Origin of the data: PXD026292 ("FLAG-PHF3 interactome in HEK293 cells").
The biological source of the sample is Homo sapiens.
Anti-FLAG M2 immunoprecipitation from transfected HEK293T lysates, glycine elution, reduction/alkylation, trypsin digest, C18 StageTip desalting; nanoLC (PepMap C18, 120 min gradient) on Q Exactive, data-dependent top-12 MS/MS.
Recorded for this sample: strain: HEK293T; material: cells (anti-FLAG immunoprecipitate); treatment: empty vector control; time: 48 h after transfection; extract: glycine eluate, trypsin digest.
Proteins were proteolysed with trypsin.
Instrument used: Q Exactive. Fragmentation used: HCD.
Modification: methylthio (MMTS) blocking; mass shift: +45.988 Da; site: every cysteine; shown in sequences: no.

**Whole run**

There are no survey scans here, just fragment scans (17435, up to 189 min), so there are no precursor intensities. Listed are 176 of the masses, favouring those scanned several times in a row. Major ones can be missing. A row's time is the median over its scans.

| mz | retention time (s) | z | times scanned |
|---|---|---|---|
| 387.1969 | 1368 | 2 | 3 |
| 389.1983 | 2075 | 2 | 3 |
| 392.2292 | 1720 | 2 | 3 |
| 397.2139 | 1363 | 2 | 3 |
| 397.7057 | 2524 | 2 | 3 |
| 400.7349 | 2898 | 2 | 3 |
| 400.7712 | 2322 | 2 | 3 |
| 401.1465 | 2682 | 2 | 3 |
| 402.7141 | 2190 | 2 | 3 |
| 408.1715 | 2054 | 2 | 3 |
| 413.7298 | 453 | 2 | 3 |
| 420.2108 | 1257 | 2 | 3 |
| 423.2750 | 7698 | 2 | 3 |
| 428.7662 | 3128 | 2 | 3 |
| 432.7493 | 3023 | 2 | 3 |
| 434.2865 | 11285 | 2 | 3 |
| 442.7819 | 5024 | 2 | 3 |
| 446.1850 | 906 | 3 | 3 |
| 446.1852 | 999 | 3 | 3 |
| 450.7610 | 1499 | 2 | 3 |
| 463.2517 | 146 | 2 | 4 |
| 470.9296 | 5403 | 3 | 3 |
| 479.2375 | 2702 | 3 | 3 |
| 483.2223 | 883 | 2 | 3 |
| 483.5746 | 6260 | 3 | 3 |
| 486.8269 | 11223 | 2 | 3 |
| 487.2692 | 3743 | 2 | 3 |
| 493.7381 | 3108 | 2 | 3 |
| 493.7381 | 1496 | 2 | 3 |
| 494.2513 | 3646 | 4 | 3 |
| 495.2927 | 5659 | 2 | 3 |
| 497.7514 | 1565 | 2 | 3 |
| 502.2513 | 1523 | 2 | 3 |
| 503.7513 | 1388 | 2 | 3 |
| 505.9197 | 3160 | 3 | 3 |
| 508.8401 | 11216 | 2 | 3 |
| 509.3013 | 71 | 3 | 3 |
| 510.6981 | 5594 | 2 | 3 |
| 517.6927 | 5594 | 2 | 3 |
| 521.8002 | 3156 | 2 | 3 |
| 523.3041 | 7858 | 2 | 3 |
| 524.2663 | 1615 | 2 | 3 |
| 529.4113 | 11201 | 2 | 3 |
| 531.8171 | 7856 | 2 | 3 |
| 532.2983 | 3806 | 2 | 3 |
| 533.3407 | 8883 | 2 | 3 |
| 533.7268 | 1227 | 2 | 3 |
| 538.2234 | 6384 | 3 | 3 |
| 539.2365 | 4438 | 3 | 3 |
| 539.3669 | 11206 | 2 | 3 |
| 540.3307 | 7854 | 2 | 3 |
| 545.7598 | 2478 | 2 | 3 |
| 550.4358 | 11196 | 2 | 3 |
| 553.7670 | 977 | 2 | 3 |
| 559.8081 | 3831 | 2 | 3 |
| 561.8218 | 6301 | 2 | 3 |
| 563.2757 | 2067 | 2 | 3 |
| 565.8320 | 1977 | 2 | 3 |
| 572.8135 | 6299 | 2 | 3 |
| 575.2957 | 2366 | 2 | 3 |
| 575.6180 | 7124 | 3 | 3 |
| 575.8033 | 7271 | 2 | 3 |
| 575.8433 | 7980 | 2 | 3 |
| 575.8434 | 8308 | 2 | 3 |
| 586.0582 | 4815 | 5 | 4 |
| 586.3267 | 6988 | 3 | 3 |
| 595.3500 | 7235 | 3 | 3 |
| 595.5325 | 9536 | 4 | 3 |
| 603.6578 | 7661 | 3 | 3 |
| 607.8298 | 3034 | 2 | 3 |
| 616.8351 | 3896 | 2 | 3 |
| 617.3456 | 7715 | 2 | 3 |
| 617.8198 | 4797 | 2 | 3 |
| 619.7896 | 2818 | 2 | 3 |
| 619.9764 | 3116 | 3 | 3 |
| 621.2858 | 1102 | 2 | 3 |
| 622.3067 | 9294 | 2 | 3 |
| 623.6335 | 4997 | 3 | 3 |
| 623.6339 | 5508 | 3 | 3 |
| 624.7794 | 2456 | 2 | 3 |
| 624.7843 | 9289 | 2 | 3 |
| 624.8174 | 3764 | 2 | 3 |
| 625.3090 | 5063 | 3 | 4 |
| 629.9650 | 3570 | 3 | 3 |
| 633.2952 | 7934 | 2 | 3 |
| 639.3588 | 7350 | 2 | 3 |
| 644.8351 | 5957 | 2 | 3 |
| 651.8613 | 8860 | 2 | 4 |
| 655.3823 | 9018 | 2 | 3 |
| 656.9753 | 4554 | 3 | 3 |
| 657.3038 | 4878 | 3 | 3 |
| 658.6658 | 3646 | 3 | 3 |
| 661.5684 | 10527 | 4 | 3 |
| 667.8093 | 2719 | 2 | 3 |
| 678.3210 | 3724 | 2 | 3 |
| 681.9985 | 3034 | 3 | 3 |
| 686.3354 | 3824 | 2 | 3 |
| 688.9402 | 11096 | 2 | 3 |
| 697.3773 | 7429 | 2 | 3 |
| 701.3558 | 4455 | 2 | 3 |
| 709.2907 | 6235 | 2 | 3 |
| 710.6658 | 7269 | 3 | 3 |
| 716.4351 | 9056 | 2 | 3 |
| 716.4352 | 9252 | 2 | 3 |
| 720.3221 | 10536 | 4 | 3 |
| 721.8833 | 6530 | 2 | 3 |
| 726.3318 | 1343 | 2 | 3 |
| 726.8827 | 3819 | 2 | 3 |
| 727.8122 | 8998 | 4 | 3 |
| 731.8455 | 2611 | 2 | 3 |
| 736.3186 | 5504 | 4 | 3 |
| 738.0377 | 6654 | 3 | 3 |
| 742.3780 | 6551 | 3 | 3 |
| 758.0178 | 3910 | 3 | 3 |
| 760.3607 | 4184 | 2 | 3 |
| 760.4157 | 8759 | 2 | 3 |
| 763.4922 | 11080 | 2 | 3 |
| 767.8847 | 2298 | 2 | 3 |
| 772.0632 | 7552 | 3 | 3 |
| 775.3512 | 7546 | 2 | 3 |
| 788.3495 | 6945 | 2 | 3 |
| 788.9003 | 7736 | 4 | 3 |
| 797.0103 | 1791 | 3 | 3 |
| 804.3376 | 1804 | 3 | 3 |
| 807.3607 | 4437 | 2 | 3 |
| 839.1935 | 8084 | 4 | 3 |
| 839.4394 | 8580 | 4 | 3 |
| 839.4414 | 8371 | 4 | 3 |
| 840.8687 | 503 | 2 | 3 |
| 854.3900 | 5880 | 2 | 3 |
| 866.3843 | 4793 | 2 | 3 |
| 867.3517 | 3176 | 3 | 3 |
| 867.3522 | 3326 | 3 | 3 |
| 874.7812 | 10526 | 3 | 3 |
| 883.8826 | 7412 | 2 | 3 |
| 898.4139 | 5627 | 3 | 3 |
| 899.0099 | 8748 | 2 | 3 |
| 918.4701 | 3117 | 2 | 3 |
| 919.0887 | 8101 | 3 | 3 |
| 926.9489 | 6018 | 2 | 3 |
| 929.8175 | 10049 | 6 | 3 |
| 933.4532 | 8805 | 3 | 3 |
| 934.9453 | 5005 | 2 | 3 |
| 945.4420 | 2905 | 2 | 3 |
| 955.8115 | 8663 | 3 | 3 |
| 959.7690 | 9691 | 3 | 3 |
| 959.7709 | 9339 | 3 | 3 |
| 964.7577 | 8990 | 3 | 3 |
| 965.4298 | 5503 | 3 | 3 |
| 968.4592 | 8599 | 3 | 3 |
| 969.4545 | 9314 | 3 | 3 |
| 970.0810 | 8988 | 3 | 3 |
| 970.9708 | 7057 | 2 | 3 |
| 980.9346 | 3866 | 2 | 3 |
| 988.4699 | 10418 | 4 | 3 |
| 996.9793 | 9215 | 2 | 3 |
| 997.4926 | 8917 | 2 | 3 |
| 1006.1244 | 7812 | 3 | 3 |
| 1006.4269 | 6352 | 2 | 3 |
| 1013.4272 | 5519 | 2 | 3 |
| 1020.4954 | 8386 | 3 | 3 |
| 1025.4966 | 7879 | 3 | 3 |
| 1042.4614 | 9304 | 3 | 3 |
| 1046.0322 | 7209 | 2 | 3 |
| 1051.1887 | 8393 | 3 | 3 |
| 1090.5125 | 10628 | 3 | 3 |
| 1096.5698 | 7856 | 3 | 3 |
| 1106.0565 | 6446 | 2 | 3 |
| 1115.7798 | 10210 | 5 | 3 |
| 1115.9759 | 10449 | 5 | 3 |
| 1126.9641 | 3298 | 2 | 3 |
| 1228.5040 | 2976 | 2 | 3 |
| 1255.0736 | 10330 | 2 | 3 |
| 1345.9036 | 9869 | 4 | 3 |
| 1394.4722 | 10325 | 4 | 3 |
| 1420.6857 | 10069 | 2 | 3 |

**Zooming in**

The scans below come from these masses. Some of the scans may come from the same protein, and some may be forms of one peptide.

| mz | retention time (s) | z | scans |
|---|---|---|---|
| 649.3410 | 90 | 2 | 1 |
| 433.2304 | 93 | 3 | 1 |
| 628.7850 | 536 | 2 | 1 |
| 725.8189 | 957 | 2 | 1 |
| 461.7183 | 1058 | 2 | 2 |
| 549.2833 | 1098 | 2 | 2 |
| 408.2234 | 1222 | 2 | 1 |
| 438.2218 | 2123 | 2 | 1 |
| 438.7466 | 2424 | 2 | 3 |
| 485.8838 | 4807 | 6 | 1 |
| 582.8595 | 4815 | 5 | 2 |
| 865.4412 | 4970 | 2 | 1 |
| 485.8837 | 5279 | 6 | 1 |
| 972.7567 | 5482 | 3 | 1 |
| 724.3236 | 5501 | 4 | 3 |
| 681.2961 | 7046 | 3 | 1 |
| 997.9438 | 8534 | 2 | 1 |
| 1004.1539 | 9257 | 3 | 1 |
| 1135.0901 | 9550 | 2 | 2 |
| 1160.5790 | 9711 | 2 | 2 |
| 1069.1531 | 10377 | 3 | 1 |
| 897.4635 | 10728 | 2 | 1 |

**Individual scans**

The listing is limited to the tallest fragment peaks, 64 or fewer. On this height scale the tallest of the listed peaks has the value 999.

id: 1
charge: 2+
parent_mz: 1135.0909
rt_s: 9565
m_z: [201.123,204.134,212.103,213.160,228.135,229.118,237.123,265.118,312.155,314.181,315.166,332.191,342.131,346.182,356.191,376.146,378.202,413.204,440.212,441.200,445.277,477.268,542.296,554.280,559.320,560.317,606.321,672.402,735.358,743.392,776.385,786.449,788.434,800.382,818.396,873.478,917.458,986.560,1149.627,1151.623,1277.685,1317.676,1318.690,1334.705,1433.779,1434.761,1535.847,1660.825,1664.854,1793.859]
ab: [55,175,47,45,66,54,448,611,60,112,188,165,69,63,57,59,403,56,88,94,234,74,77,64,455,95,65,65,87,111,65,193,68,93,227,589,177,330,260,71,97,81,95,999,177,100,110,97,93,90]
Identified fragments: y2 = 204.134, y3 = 332.191, y4 = 445.277, y5 = 559.320, y6 = 672.402, y7 = 786.449, y8 = 873.478, y9 = 986.560, y10 = 1149.627, y11 = 1277.685, y12 = 1334.705, y13 = 1433.779, b2 = 265.118, b3 = 378.202, b4 = 477.268, b6 = 735.358, y3-H2O = 314.181, y3-NH3 = 315.166, y5-NH3 = 542.296, y12-NH3 = 1317.676, b7-H2O = 818.396, b8-H2O = 917.458, a2 = 237.123, internal TV = 201.123, internal IV = 213.160, internal NI = 228.135, internal VE = 229.118, internal NLQ = 356.191, y12-NH3 13C = 1318.690
Likeliest peptide: TYIVEETVGQYLSNINLQGK
P(correct): 99%
Source protein: Protein odr-4 homolog (ODR4, Q5SWX8)

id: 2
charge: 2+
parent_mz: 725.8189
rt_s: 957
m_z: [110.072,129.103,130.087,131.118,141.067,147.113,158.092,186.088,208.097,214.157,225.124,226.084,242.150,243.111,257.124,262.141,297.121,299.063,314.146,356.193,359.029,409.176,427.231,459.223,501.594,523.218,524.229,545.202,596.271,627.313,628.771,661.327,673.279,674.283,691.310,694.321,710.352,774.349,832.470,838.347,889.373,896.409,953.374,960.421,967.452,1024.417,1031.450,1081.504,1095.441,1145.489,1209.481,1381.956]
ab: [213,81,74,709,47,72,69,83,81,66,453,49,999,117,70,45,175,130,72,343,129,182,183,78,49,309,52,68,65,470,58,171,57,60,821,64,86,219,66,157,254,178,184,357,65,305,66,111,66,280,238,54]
Identified fragments: y1 = 147.113, y2 = 262.141, y3 = 409.176, y4 = 523.218, y6 = 691.310, y7 = 838.347, y8 = 953.374, y9 = 1024.417, y10 = 1095.441, y11 = 1209.481, b2 = 242.150, b3 = 356.193, b4 = 427.231, y1-H2O = 129.103, y1-NH3 = 130.087, y4-CH4SO = 459.223, y6-CH4SO = 627.313, y6-NH3 = 674.283, y7-CH4SO = 774.349, y8-CH4SO = 889.373, y10-CH4SO = 1031.450, y11-CH4SO = 1145.489, b2-NH3 = 225.124, b6-NH3 = 596.271, a2 = 214.157, internal NA-CO = 158.092, internal NA = 186.088, internal QN = 243.111, internal NAA = 257.124, internal QNA = 314.146, internal PANM(+15.99)D = 545.202
Likeliest peptide: LQNAADM(+15.99)PANM(+15.99)DK
P(correct): 99%
Source protein: Cytosolic purine 5'-nucleotidase (NT5C2, P49902)

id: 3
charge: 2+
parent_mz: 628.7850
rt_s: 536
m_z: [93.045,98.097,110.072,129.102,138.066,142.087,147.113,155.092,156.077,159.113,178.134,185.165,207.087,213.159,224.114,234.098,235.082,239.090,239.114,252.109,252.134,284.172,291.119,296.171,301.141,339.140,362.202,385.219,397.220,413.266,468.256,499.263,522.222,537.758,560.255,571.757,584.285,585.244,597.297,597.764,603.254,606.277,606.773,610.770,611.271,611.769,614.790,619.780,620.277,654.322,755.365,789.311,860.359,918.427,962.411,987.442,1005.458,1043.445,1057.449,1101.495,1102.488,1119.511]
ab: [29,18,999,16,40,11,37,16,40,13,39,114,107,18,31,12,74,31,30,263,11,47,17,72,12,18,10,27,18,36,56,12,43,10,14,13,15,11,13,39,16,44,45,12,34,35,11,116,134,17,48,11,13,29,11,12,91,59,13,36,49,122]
Identified fragments: none
Likeliest peptide: unidentified

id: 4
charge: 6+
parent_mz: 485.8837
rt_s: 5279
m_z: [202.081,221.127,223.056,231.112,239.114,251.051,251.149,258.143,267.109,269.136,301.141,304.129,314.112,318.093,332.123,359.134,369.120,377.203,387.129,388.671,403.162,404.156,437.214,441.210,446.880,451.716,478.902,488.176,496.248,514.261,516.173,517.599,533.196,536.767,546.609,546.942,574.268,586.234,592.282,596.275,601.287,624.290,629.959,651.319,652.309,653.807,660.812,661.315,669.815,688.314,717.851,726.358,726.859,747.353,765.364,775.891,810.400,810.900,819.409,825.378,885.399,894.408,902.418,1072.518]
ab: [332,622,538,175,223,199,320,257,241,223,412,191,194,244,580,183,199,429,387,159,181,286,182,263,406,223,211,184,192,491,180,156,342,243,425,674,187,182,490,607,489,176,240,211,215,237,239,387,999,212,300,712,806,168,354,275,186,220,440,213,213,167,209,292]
Identified fragments: y3 = 377.203, y4 = 514.261, y5 = 651.319, y6 = 765.364, y7 = 902.418, y7 2+ = 451.716, y9 = 1072.518, y9 2+ = 536.767, y10 2+ = 601.287, y11 2+ = 669.815, y11 3+ = 446.880, y12 2+ = 726.358, y13 2+ = 775.891, y13 3+ = 517.599, y14 2+ = 819.409, y14 3+ = 546.609, y15 3+ = 596.275, y16 3+ = 629.959, b2 = 202.081, b3 = 404.156, b4 = 533.196, y2-H2O = 258.143, y4-H2O = 496.248, y6-H2O = 747.353, y7-NH3 = 885.399, y10-H2O 2+ = 592.282, y11-H2O 2+ = 660.812, y12-NH3 2+ = 717.851, y14-H2O 2+ = 810.400, y14-NH3 2+ = 810.900, b3-NH3 = 387.129, b4-NH3 = 516.173, internal TC-CO = 223.056, internal HT = 239.114, internal TC = 251.051, internal LH = 251.149, internal HE = 267.109, internal W(+15.99)E-CO = 304.129, internal W(+15.99)E-H2O = 314.112, internal W(+15.99)E = 332.123, internal W(+15.99)EA = 403.162, internal LHEG = 437.214, y14 3+ 13C = 546.942, y11-H2O 2+ 13C = 661.315, y12 2+ 13C = 726.859
Likeliest peptide: SNW(+15.99)EAGNTFTCSVLHEGLHNHHTEK
P(correct): 90%

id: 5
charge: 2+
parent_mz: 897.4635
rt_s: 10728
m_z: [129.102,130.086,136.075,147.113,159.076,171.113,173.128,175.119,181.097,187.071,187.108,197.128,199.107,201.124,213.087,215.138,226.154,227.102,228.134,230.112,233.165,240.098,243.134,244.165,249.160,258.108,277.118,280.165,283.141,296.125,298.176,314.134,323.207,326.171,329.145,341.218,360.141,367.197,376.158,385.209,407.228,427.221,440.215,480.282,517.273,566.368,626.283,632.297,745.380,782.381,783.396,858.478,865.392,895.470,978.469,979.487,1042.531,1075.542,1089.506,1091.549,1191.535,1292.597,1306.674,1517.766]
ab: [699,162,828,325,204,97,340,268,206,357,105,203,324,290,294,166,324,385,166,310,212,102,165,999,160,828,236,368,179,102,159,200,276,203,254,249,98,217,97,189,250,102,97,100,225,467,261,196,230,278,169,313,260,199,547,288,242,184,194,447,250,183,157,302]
Identified fragments: y1 = 175.119, y7 = 865.392, y8 = 978.469, y9 = 1091.549, y13 = 1517.766, a2 = 249.160, imm. Y = 136.075
Likeliest peptide: YLPDTLLLEECGLLR
P(correct): 90%
Source protein: Catechol O-methyltransferase (COMT, P21964)

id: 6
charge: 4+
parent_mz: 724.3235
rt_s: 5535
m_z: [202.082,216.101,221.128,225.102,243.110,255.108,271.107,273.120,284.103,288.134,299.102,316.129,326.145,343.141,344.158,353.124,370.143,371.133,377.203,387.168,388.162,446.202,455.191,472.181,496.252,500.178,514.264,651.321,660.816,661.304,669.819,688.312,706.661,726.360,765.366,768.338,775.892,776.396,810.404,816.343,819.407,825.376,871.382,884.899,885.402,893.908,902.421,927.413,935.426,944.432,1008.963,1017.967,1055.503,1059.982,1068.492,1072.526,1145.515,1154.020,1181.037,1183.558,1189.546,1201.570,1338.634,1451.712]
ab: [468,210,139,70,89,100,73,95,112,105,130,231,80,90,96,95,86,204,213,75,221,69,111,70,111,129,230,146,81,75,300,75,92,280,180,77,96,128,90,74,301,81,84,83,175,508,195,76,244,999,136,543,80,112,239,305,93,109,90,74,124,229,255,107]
Relative to scan 4, the neutral mass is about 15.99 Da lighter. Recurring here: that scan's y5, y6, y7, y9, y11 2+, y12 2+, y13 2+ and y14 2+. Shifted by that mass: that scan's b3 to 388.162.
Identified fragments: y3 = 377.203, y4 = 514.264, y5 = 651.321, y6 = 765.366, y7 = 902.421, y9 = 1072.526, y10 = 1201.570, y11 = 1338.634, y11 2+ = 669.819, y12 = 1451.712, y12 2+ = 726.360, y13 2+ = 775.892, y14 2+ = 819.407, y15 2+ = 893.908, y16 2+ = 944.432, y17 2+ = 1017.967, y18 2+ = 1068.492, y20 2+ = 1154.020, y21 2+ = 1189.546, b2 = 202.082, b3 = 388.162, y4-H2O = 496.252, y7-NH3 = 885.402, y9-NH3 = 1055.503, y10-H2O = 1183.558, y11-H2O 2+ = 660.816, y11-NH3 2+ = 661.304, y14-H2O 2+ = 810.404, y15-H2O 2+ = 884.899, y16-H2O 2+ = 935.426, y17-H2O 2+ = 1008.963, y18-NH3 2+ = 1059.982, y20-NH3 2+ = 1145.515, y21-NH3 2+ = 1181.037, b3-NH3 = 371.133, b4-NH3 = 500.178, internal AGN = 243.110, internal GNT-H2O = 255.108, internal GNT = 273.120, internal WE-CO = 288.134, internal WE = 316.129, internal AGNT = 344.158, internal WEA = 387.168, y13 2+ 13C = 776.396
Likeliest peptide: SNWEAGNTFTCSVLHEGLHNHHTEK
P(correct): 99%

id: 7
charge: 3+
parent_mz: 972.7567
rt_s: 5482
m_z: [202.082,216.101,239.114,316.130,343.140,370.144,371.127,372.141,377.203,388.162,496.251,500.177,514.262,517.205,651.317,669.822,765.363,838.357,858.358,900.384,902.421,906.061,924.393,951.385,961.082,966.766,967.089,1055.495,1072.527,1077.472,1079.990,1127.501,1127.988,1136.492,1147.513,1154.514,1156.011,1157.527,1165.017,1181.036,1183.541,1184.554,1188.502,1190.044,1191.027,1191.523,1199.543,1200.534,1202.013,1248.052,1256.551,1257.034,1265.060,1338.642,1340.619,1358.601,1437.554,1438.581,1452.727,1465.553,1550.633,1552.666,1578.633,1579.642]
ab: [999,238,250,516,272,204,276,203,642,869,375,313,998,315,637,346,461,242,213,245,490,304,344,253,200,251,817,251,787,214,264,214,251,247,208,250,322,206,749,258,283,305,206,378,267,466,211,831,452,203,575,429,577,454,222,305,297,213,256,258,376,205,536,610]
Identified fragments: none
Likeliest peptide: no confident match

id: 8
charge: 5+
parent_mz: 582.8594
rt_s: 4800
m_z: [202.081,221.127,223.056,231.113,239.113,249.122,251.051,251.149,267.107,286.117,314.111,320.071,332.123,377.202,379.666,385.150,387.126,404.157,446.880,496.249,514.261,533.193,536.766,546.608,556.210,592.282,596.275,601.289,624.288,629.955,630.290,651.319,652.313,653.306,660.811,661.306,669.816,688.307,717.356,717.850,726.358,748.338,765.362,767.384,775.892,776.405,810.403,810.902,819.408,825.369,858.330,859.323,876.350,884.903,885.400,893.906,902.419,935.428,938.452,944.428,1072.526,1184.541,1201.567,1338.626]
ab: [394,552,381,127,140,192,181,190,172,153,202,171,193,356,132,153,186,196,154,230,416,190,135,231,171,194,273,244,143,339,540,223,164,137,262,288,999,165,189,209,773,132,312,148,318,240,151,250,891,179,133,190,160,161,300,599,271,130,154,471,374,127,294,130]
Same neutral mass as scan 4, in a different charge state, but 8 min earlier. The peaks in common include scan 4's y11 2+, y11 3+, y12 2+, y13 2+, y14 2+, y14 3+, y15 3+ and y16 3+.
Identified fragments: y3 = 377.202, y4 = 514.261, y5 = 651.319, y6 = 765.362, y7 = 902.419, y9 = 1072.526, y9 2+ = 536.766, y10 = 1201.567, y10 2+ = 601.289, y11 = 1338.626, y11 2+ = 669.816, y11 3+ = 446.880, y12 2+ = 726.358, y13 2+ = 775.892, y14 2+ = 819.408, y14 3+ = 546.608, y15 2+ = 893.906, y15 3+ = 596.275, y16 2+ = 944.428, y16 3+ = 629.955, b2 = 202.081, b3 = 404.157, b4 = 533.193, b8 = 876.350, y4-H2O = 496.249, y4-NH3 2+ = 249.122, y6-NH3 = 748.338, y7-NH3 = 885.400, y10-NH3 = 1184.541, y10-H2O 2+ = 592.282, y11-H2O 2+ = 660.811, y11-NH3 2+ = 661.306, y12-H2O 2+ = 717.356, y12-NH3 2+ = 717.850, y13-NH3 2+ = 767.384, y14-H2O 2+ = 810.403, y14-NH3 2+ = 810.902, y15-H2O 2+ = 884.903, y16-H2O 2+ = 935.428, b3-NH3 = 387.126, b8-H2O = 858.330, b8-NH3 = 859.323, internal TC-CO = 223.056, internal HT = 239.113, internal TC = 251.051, internal LH = 251.149, internal HE = 267.107, internal W(+15.99)E-H2O = 314.111, internal W(+15.99)E = 332.123, y16 3+ 13C = 630.290
Likeliest peptide: SNW(+15.99)EAGNTFTCSVLHEGLHNHHTEK
P(correct): 90%

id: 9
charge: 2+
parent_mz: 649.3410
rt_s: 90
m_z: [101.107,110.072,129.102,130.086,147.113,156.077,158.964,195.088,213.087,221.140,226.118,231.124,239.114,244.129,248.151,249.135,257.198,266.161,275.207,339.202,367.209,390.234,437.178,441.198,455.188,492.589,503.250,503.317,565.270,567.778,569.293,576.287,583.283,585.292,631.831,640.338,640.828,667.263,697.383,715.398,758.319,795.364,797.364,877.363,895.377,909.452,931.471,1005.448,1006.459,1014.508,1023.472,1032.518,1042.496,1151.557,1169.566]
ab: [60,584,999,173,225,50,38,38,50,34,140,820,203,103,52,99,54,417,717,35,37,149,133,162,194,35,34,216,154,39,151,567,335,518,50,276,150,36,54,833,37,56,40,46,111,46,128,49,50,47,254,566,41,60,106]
Identified fragments: y1 = 147.113, y2 = 275.207, y3 = 390.234, y4 = 503.317, y6 = 715.398, y8 = 931.471, y9 = 1032.518, y10 2+ = 585.292, b2 = 266.161, b3 = 367.209, b5 = 583.283, b7 = 795.364, b9 = 1023.472, b10 = 1151.557, b10 2+ = 576.287, y1-H2O = 129.102, y1-NH3 = 130.086, y2-H2O = 257.198, y6-H2O = 697.383, y9-H2O = 1014.508, b2-H2O = 248.151, b2-NH3 = 249.135, b5-H2O = 565.270, b10-NH3 2+ = 567.778, a1 = 101.107, parent-H2O 2+ = 640.338, parent-NH3 2+ = 640.828, internal DP = 213.087, internal HT = 239.114, internal DK = 244.129, internal DPDI = 441.198, internal HTTD = 455.188, internal PDIDK = 569.293, imm. H = 110.072
Likeliest peptide: KHTTDPDIDKK
P(correct): 99%
Source protein: Serine/threonine-protein kinase RIO1 (RIOK1, Q9BRS2)

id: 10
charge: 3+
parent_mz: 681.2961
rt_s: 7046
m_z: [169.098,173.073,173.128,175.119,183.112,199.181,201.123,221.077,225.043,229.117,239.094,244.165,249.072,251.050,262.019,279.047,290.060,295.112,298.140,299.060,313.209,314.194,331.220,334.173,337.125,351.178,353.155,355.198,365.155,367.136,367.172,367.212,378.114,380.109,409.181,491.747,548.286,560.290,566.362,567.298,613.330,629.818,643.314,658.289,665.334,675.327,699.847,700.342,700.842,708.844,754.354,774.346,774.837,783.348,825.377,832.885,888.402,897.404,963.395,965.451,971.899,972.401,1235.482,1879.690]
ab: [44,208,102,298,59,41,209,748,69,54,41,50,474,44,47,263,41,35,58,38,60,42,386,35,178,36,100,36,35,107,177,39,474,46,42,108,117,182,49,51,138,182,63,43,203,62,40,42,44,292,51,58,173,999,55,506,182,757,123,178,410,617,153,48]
Identified fragments: y1 = 175.119, y2 = 331.220, y4 = 560.290, y8 2+ = 491.747, y9 2+ = 548.286, y10 2+ = 629.818, y11 2+ = 665.334, y12 2+ = 708.844, y13 2+ = 783.348, y14 2+ = 832.885, y15 2+ = 897.404, y16 2+ = 971.899, b2 = 249.072, b3 = 378.114, y2-H2O = 313.209, y2-NH3 = 314.194, y5-NH3 = 658.289, y8-NH3 = 965.451, y12-H2O 2+ = 699.847, y12-NH3 2+ = 700.342, y13-H2O 2+ = 774.346, y13-NH3 2+ = 774.837, y15-H2O 2+ = 888.402, y16-NH3 2+ = 963.395, a2 = 221.077, internal EV-CO = 201.123, internal EV = 229.117, internal CE-CO = 251.050, internal CE = 279.047, internal YLG = 334.173, internal HDN = 367.136, y12-NH3 2+ 13C = 700.842, y16 2+ 13C = 972.401
Likeliest peptide: VCEVCSAYLGLHDNDRR
P(correct): 99%
Source protein: Putative RNA-binding protein Luc7-like 2 (LUC7L2, Q9Y383) (or a close relative)

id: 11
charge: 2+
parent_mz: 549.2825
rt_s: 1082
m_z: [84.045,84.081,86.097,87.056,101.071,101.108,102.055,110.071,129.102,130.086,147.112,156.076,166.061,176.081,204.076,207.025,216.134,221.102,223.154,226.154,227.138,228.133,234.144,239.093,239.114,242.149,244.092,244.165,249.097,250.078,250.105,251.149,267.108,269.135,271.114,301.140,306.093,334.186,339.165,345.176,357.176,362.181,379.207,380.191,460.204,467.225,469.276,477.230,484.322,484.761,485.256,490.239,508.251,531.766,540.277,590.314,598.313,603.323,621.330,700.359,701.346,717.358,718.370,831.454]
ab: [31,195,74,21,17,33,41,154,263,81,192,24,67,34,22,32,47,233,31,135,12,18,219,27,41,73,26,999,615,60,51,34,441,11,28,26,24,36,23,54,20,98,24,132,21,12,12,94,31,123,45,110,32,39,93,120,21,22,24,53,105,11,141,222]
Identified fragments: y1 = 147.112, y2 = 234.144, y4 = 477.230, y5 = 590.314, y6 = 718.370, y7 = 831.454, y8 2+ = 484.761, b2 = 267.108, b3 = 380.191, b4 = 508.251, b5 = 621.330, y1-H2O = 129.102, y1-NH3 = 130.086, y2-H2O = 216.134, y3-H2O = 345.176, y4-NH3 = 460.204, y6-H2O = 700.359, y6-NH3 = 701.346, b2-H2O = 249.097, b3-H2O = 362.181, b4-H2O = 490.239, b5-H2O = 603.323, b6-H2O = 717.358, b8-H2O 2+ = 467.225, a1 = 102.055, a2 = 239.114, parent-H2O 2+ = 540.277, internal HI-CO = 223.154, internal LN = 228.133, internal IQ = 242.149, internal NE = 244.092, internal HI = 251.149, internal LNE-H2O = 339.165, internal LNE = 357.176, internal HIQ = 379.207, internal IQLN = 469.276, imm. E-H2O = 84.045, imm. K-NH3 = 84.081, imm. L/I = 86.097, imm. N = 87.056, imm. Q = 101.071, imm. K = 101.108, imm. H = 110.071
Likeliest peptide: EHIQLNESK
P(correct): 99%
Source protein: Glycogen debranching enzyme (AGL, P35573)

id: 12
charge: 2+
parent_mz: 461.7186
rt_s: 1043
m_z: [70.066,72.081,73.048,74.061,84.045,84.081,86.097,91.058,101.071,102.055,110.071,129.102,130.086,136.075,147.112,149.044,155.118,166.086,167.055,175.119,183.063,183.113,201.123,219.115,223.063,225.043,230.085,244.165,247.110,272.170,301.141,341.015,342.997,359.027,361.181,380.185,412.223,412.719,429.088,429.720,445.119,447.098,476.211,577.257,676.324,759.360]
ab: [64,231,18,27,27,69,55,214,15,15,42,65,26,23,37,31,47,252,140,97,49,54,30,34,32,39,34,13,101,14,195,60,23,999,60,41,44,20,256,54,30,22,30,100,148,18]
Identified fragments: y1 = 175.119, y3 = 361.181, y4 = 476.211, y5 = 577.257, y6 = 676.324, b2 = 247.110, y7-CH4SO = 759.360, b2-CH4SO = 183.113, a2 = 219.115, parent-CH4SO 2+ = 429.720, imm. V = 72.081, imm. T = 74.061
Likeliest peptide: VM(+15.99)VTDADR
P(correct): 99%
Source protein: General transcription factor II-I (GTF2I, P78347)

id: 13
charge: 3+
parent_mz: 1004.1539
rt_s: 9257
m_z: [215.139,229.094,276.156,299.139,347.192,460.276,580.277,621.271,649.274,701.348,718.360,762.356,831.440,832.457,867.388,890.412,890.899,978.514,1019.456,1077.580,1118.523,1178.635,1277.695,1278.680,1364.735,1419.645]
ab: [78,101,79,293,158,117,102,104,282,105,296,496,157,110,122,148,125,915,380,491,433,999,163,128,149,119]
Identified fragments: y2 = 276.156, y3 = 347.192, y4 = 460.276, y6 = 718.360, y7 = 831.440, y8 = 978.514, y9 = 1077.580, y10 = 1178.635, y11 = 1277.695, y12 = 1364.735, b5 = 649.274, b6 = 762.356, b7 = 890.412, b8 = 1019.456, b9 = 1118.523, b15 2+ = 867.388, a2 = 299.139, internal NN = 229.094
Likeliest peptide: YYNAHIQEVGNENNSVTVFIEELAEK
P(correct): 99%
Source protein: UDP-N-acetylglucosamine transferase subunit ALG13 (ALG13, Q9NP73)

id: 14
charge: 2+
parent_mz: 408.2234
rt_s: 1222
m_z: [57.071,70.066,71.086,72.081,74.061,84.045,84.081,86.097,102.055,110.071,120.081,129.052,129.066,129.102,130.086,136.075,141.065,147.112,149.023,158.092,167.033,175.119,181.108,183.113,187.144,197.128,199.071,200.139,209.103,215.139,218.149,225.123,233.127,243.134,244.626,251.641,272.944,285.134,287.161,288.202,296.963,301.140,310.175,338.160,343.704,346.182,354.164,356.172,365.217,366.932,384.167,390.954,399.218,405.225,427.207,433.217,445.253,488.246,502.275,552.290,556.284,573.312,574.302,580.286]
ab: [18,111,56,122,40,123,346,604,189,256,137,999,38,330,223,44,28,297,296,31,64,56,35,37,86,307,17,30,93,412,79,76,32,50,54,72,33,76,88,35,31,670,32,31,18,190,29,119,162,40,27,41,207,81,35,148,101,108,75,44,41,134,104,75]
Identified fragments: y1 = 147.112, y2 = 218.149, y3 = 365.217, y4 = 502.275, y4 2+ = 251.641, y5 = 573.312, y5 2+ = 287.161, y6 2+ = 343.704, b2 = 243.134, y1-H2O = 129.102, y1-NH3 = 130.086, y2-H2O = 200.139, y5-NH3 = 556.284, b2-H2O = 225.123, b4-H2O = 433.217, b5-H2O = 580.286, a1 = 102.055, a2 = 215.139, parent-H2O 2+ = 399.218, internal AHF = 356.172, internal AHFA = 427.207, imm. E-H2O = 84.045, imm. K-NH3 = 84.081, imm. L/I = 86.097, imm. H = 110.071, imm. F = 120.081
Likeliest peptide: ELAHFAK
P(correct): 99%
Source protein: Ribosomal biogenesis factor (RBIS, Q8N0T1)

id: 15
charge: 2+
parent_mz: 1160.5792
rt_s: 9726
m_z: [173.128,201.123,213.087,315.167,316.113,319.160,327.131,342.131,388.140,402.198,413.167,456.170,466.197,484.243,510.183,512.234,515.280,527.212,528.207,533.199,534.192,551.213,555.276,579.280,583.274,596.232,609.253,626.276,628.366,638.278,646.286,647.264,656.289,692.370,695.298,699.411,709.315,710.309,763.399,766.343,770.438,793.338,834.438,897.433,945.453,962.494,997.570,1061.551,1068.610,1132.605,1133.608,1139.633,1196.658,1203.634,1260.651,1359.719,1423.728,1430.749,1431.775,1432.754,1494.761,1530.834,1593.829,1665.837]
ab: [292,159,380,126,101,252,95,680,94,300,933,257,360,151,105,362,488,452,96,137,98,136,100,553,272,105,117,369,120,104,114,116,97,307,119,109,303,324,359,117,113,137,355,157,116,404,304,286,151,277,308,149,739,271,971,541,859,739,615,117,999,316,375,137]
Identified fragments: y3 = 319.160, y4 = 466.197, y5 = 579.280, y6 = 692.370, y7 = 763.399, y8 = 834.438, y9 = 962.494, y10 = 1061.551, y11 = 1132.605, y12 = 1203.634, y13 = 1260.651, y14 = 1423.728, y15 = 1494.761, y16 = 1593.829, b2 = 201.123, b3 = 315.167, b6 = 656.289, b9 = 897.433, y4-CH4SO = 402.198, y5-CH4SO = 515.280, y6-CH4SO = 628.366, y8-CH4SO = 770.438, y10-CH4SO = 997.570, y11-CH4SO = 1068.610, y13-CH4SO = 1196.658, y14-CH4SO = 1359.719, b6-H2O = 638.278, b7-H2O = 709.315, b7-NH3 = 710.309, a2 = 173.128, internal PD = 213.087, internal DEA = 316.113, internal NPD = 327.131, internal PDE = 342.131, internal PDEA = 413.167, internal NPDE = 456.170, internal PDEAV = 512.234, internal PDEAVA = 583.274, y11 13C = 1133.608
Likeliest peptide: SINPDEAVAYGAAVQAAILM(+15.99)GDK
P(correct): 99%
Source protein: Heat shock 70 kDa protein 1A (HSPA1A, P0DMV8) (or a close relative)

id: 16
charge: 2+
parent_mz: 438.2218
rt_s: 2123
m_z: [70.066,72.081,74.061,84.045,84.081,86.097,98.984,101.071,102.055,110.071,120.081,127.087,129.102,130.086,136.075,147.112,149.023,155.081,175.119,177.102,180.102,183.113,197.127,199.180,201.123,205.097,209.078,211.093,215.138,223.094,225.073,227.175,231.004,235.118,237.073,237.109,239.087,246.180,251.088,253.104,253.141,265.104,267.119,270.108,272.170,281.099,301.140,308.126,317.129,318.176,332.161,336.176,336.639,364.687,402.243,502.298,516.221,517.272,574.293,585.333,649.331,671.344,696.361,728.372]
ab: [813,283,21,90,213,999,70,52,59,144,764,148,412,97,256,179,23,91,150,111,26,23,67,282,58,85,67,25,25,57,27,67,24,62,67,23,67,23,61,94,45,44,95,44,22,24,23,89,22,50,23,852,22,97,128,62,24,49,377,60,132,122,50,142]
Identified fragments: y1 = 175.119, y3 = 402.243, y4 = 517.272, y5 = 574.293, y6 = 671.344, y6 2+ = 336.176, y7 = 728.372, y7 2+ = 364.687, b2 = 205.097, a2 = 177.102, internal GP-CO = 127.087, internal GP = 155.081, internal PGD = 270.108, imm. P = 70.066, imm. V = 72.081, imm. Q-NH3 = 84.045, imm. Q = 101.071, imm. F = 120.081
Likeliest peptide: FGPGDQVR
P(correct): 99%
Source protein: Arf-GAP with coiled-coil, ANK repeat and PH domain-containing protein 2 (ACAP2, Q15057)

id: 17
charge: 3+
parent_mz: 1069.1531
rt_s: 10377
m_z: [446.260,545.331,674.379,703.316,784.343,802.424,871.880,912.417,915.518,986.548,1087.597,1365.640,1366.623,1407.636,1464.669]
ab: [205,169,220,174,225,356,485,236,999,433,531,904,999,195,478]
Identified fragments: y4 = 446.260, y5 = 545.331, y6 = 674.379, y7 = 802.424, y8 = 915.518, y9 = 986.548, y10 = 1087.597, y12 = 1365.640, b13 = 1407.636, b9-H2O = 912.417
Likeliest peptide: SSPSFSSLHYQDAGNYVCETALQEVEGLK
P(correct): 90%
Source protein: CD166 antigen (ALCAM, Q13740)

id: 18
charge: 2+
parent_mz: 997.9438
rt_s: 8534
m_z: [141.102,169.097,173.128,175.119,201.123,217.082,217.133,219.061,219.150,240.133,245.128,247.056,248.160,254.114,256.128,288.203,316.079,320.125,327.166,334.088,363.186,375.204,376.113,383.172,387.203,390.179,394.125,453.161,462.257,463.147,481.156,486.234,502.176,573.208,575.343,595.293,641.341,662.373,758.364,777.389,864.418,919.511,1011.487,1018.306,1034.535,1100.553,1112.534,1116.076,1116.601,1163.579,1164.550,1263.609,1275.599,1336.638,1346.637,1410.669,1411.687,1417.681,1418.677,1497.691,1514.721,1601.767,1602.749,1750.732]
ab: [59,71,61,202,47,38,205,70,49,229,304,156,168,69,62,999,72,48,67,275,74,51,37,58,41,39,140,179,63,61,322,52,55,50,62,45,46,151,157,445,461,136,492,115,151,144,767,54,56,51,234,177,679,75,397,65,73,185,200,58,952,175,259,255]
Identified fragments: y1 = 175.119, y2 = 288.203, y6 = 777.389, y7 = 864.418, y8 = 1011.487, y9 = 1112.534, y10 = 1275.599, y11 = 1346.637, y12 = 1417.681, y13 = 1514.721, y14 = 1601.767, b2 = 245.128, b3 = 394.125, b4 = 481.156, y13-NH3 = 1497.691, b3-H2O = 376.113, b4-H2O = 463.147, a2 = 217.133, a4 = 453.161, internal PA-CO = 141.102, internal PA = 169.097, internal PC-CO = 219.061, internal PAA = 240.133, internal PC = 247.056, internal SPA = 256.128, internal PCS-H2O = 316.079, internal SPAA = 327.166, internal PCS = 334.088, internal PCSPA = 502.176, y12 13C = 1418.677
Likeliest peptide: FPCSPAAYTFSPNYDLR
P(correct): 99%
Source protein: SLIT and NTRK-like protein 5 (SLITRK5, O94991)

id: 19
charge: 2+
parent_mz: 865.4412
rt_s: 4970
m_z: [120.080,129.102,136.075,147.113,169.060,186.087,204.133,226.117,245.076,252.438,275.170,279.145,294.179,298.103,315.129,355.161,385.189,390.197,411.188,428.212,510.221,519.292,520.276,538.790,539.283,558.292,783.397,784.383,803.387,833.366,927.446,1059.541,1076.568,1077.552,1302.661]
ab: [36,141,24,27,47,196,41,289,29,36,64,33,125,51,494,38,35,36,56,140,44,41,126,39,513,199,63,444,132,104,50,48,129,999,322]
Identified fragments: y1 = 147.113, y2 = 204.133, y3 = 275.170, y4 = 390.197, y6 = 558.292, y8 = 784.383, y11 = 1077.552, y11 2+ = 539.283, y13 = 1302.661, b2 = 186.087, b3 = 315.129, b4 = 428.212, y1-H2O = 129.102, y11-H2O = 1059.541, b2-NH3 = 169.060, b3-NH3 = 298.103, b4-NH3 = 411.188, internal PQ = 226.117, internal PPV = 294.179, internal PAN(+0.98)A = 355.161, internal PEPAN(+0.98) = 510.221, internal PQPPV = 519.292, internal PPVPE = 520.276
Likeliest peptide: ANELPQPPVPEPAN(+0.98)AGK
P(correct): 99%
Source protein: General transcription factor II-I (GTF2I, P78347)

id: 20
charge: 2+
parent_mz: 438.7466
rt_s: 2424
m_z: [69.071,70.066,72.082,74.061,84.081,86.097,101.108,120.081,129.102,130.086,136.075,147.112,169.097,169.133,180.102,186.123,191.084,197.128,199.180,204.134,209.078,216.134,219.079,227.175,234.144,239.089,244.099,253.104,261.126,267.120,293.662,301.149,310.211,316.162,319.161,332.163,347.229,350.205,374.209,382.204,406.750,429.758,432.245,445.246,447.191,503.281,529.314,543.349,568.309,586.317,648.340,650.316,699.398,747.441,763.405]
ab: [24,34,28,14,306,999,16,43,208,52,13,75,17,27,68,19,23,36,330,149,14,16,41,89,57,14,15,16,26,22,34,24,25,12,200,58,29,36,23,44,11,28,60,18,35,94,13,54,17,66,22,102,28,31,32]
Identified fragments: y1 = 147.112, y2 = 204.134, b3 = 332.163, b4 = 447.191, y1-H2O = 129.102, y1-NH3 = 130.086, imm. K-NH3 = 84.081, imm. L/I = 86.097, imm. K = 101.108
Likeliest peptide: SLMDIIGK
P(correct): 45%
Lower-ranked matches: LLADMVSK (confidence 5%)
Different peptides fit this precursor.
Source protein: Unconventional myosin-XVI (MYO16, Q9Y6X6), if the peptide is right
Probably mixed in: KGFPVLSK/2 at m/z 438.27, with b2 = 186.123, y2 = 234.144, y3 = 347.229, b5 = 529.314, y5 = 543.349, y7 = 747.441

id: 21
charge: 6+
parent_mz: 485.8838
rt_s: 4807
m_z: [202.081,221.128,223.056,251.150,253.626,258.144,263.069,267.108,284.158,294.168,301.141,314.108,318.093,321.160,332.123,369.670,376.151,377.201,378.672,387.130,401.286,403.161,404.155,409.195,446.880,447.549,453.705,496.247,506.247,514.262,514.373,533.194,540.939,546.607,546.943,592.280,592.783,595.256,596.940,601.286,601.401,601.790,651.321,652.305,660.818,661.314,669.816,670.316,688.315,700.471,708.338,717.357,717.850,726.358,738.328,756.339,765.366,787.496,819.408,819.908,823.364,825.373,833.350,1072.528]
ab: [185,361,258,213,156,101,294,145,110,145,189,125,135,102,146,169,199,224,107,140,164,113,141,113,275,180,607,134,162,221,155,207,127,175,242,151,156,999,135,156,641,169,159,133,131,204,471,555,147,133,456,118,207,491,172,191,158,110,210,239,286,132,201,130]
Same precursor as scan 4, but 8 min earlier. Recurring here: scan 4's y6, y9, y10 2+, y11 2+, y11 3+, y12 2+, y14 2+ and y14 3+.
Identified fragments: y3 = 377.201, y4 = 514.262, y5 = 651.321, y6 = 765.366, y9 = 1072.528, y10 2+ = 601.286, y11 2+ = 669.816, y11 3+ = 446.880, y12 2+ = 726.358, y14 2+ = 819.408, y14 3+ = 546.607, b2 = 202.081, b3 = 404.155, b4 = 533.194, y2-H2O = 258.144, y4-H2O = 496.247, y10-H2O 2+ = 592.280, y11-H2O 2+ = 660.818, y12-H2O 2+ = 717.357, y12-NH3 2+ = 717.850, b3-NH3 = 387.130, internal W(+15.99)EA = 403.161, y14 3+ 13C = 546.943, y10-H2O 2+ 13C = 592.783, y10 2+ 13C = 601.790, y11-H2O 2+ 13C = 661.314, y11 2+ 13C = 670.316, y14 2+ 13C = 819.908
Likeliest peptide: SNW(+15.99)EAGNTFTCSVLHEGLHNHHTEK
P(correct): 90%

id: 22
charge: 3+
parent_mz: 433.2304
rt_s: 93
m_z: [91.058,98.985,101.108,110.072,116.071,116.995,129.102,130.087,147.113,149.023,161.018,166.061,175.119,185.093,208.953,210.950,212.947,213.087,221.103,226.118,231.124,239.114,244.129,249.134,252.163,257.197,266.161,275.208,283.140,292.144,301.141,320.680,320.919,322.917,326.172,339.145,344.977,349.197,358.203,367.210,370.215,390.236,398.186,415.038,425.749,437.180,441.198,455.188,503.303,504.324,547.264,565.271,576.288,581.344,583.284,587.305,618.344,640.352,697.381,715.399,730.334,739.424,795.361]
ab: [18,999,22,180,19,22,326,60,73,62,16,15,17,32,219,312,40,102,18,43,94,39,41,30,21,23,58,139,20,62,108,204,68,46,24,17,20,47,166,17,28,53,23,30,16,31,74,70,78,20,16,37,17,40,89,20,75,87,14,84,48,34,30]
Same neutral mass as scan 9, at another charge and at about the same time. The peaks in common include that scan's b3, b5, b7, b10 2+, y1, y2, y3 and y6.
Identified fragments: y1 = 147.113, y2 = 275.208, y3 = 390.236, y4 2+ = 252.163, y5 = 618.344, y6 = 715.399, y6 2+ = 358.203, b2 = 266.161, b3 = 367.210, b5 = 583.284, b5 2+ = 292.144, b7 = 795.361, b7 2+ = 398.186, b10 2+ = 576.288, y1-H2O = 129.102, y1-NH3 = 130.087, y2-H2O = 257.197, y6-H2O = 697.381, b2-NH3 = 249.134, b3-H2O = 349.197, b4-NH3 2+ = 226.118, b5-H2O = 565.271, b5-H2O 2+ = 283.140, a1 = 101.108, internal PDI = 326.172, internal DPDI = 441.198, internal HTTD = 455.188, imm. H = 110.072
Likeliest peptide: KHTTDPDIDKK
P(correct): 99%
Source protein: Serine/threonine-protein kinase RIO1 (RIOK1, Q9BRS2)

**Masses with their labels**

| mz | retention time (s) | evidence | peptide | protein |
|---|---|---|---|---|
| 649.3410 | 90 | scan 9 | KHTTDPDIDKK | RIOK1 |
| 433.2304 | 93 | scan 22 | KHTTDPDIDKK | RIOK1 |
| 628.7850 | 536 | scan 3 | no label | - |
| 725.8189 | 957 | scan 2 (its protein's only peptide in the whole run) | LQNAADM(+15.99)PANM(+15.99)DK | NT5C2 (rests on one peptide) |
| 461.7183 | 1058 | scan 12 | VM(+15.99)VTDADR | GTF2I |
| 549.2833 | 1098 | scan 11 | EHIQLNESK | AGL |
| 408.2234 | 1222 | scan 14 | ELAHFAK | RBIS |
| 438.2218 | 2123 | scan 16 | FGPGDQVR | ACAP2 |
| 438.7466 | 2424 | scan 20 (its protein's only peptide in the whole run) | SLMDIIGK (only a guess) | MYO16, if the peptide is right (rests on one peptide) |
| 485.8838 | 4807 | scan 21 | SNW(+15.99)EAGNTFTCSVLHEGLHNHHTEK | - |
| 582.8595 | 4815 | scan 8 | SNW(+15.99)EAGNTFTCSVLHEGLHNHHTEK | - |
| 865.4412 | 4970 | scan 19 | ANELPQPPVPEPAN(+0.98)AGK | GTF2I |
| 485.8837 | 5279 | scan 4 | SNW(+15.99)EAGNTFTCSVLHEGLHNHHTEK | - |
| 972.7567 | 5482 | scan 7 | no label | - |
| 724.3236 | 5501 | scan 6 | SNWEAGNTFTCSVLHEGLHNHHTEK | - |
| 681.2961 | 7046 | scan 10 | VCEVCSAYLGLHDNDRR | LUC7L2 (or a close relative) |
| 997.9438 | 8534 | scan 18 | FPCSPAAYTFSPNYDLR | SLITRK5 |
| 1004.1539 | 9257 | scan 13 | YYNAHIQEVGNENNSVTVFIEELAEK | ALG13 |
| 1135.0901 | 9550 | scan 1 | TYIVEETVGQYLSNINLQGK | ODR4 |
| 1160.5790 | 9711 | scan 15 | SINPDEAVAYGAAVQAAILM(+15.99)GDK | HSPA1A (or a close relative) |
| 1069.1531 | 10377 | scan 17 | SSPSFSSLHYQDAGNYVCETALQEVEGLK | ALCAM |
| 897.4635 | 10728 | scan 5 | YLPDTLLLEECGLLR | COMT |

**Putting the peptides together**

- Scans 12 and 19: 2 peptides of General transcription factor II-I (GTF2I, P78347). These scans cover residues 199-206 and 327-343 of its 998 residues.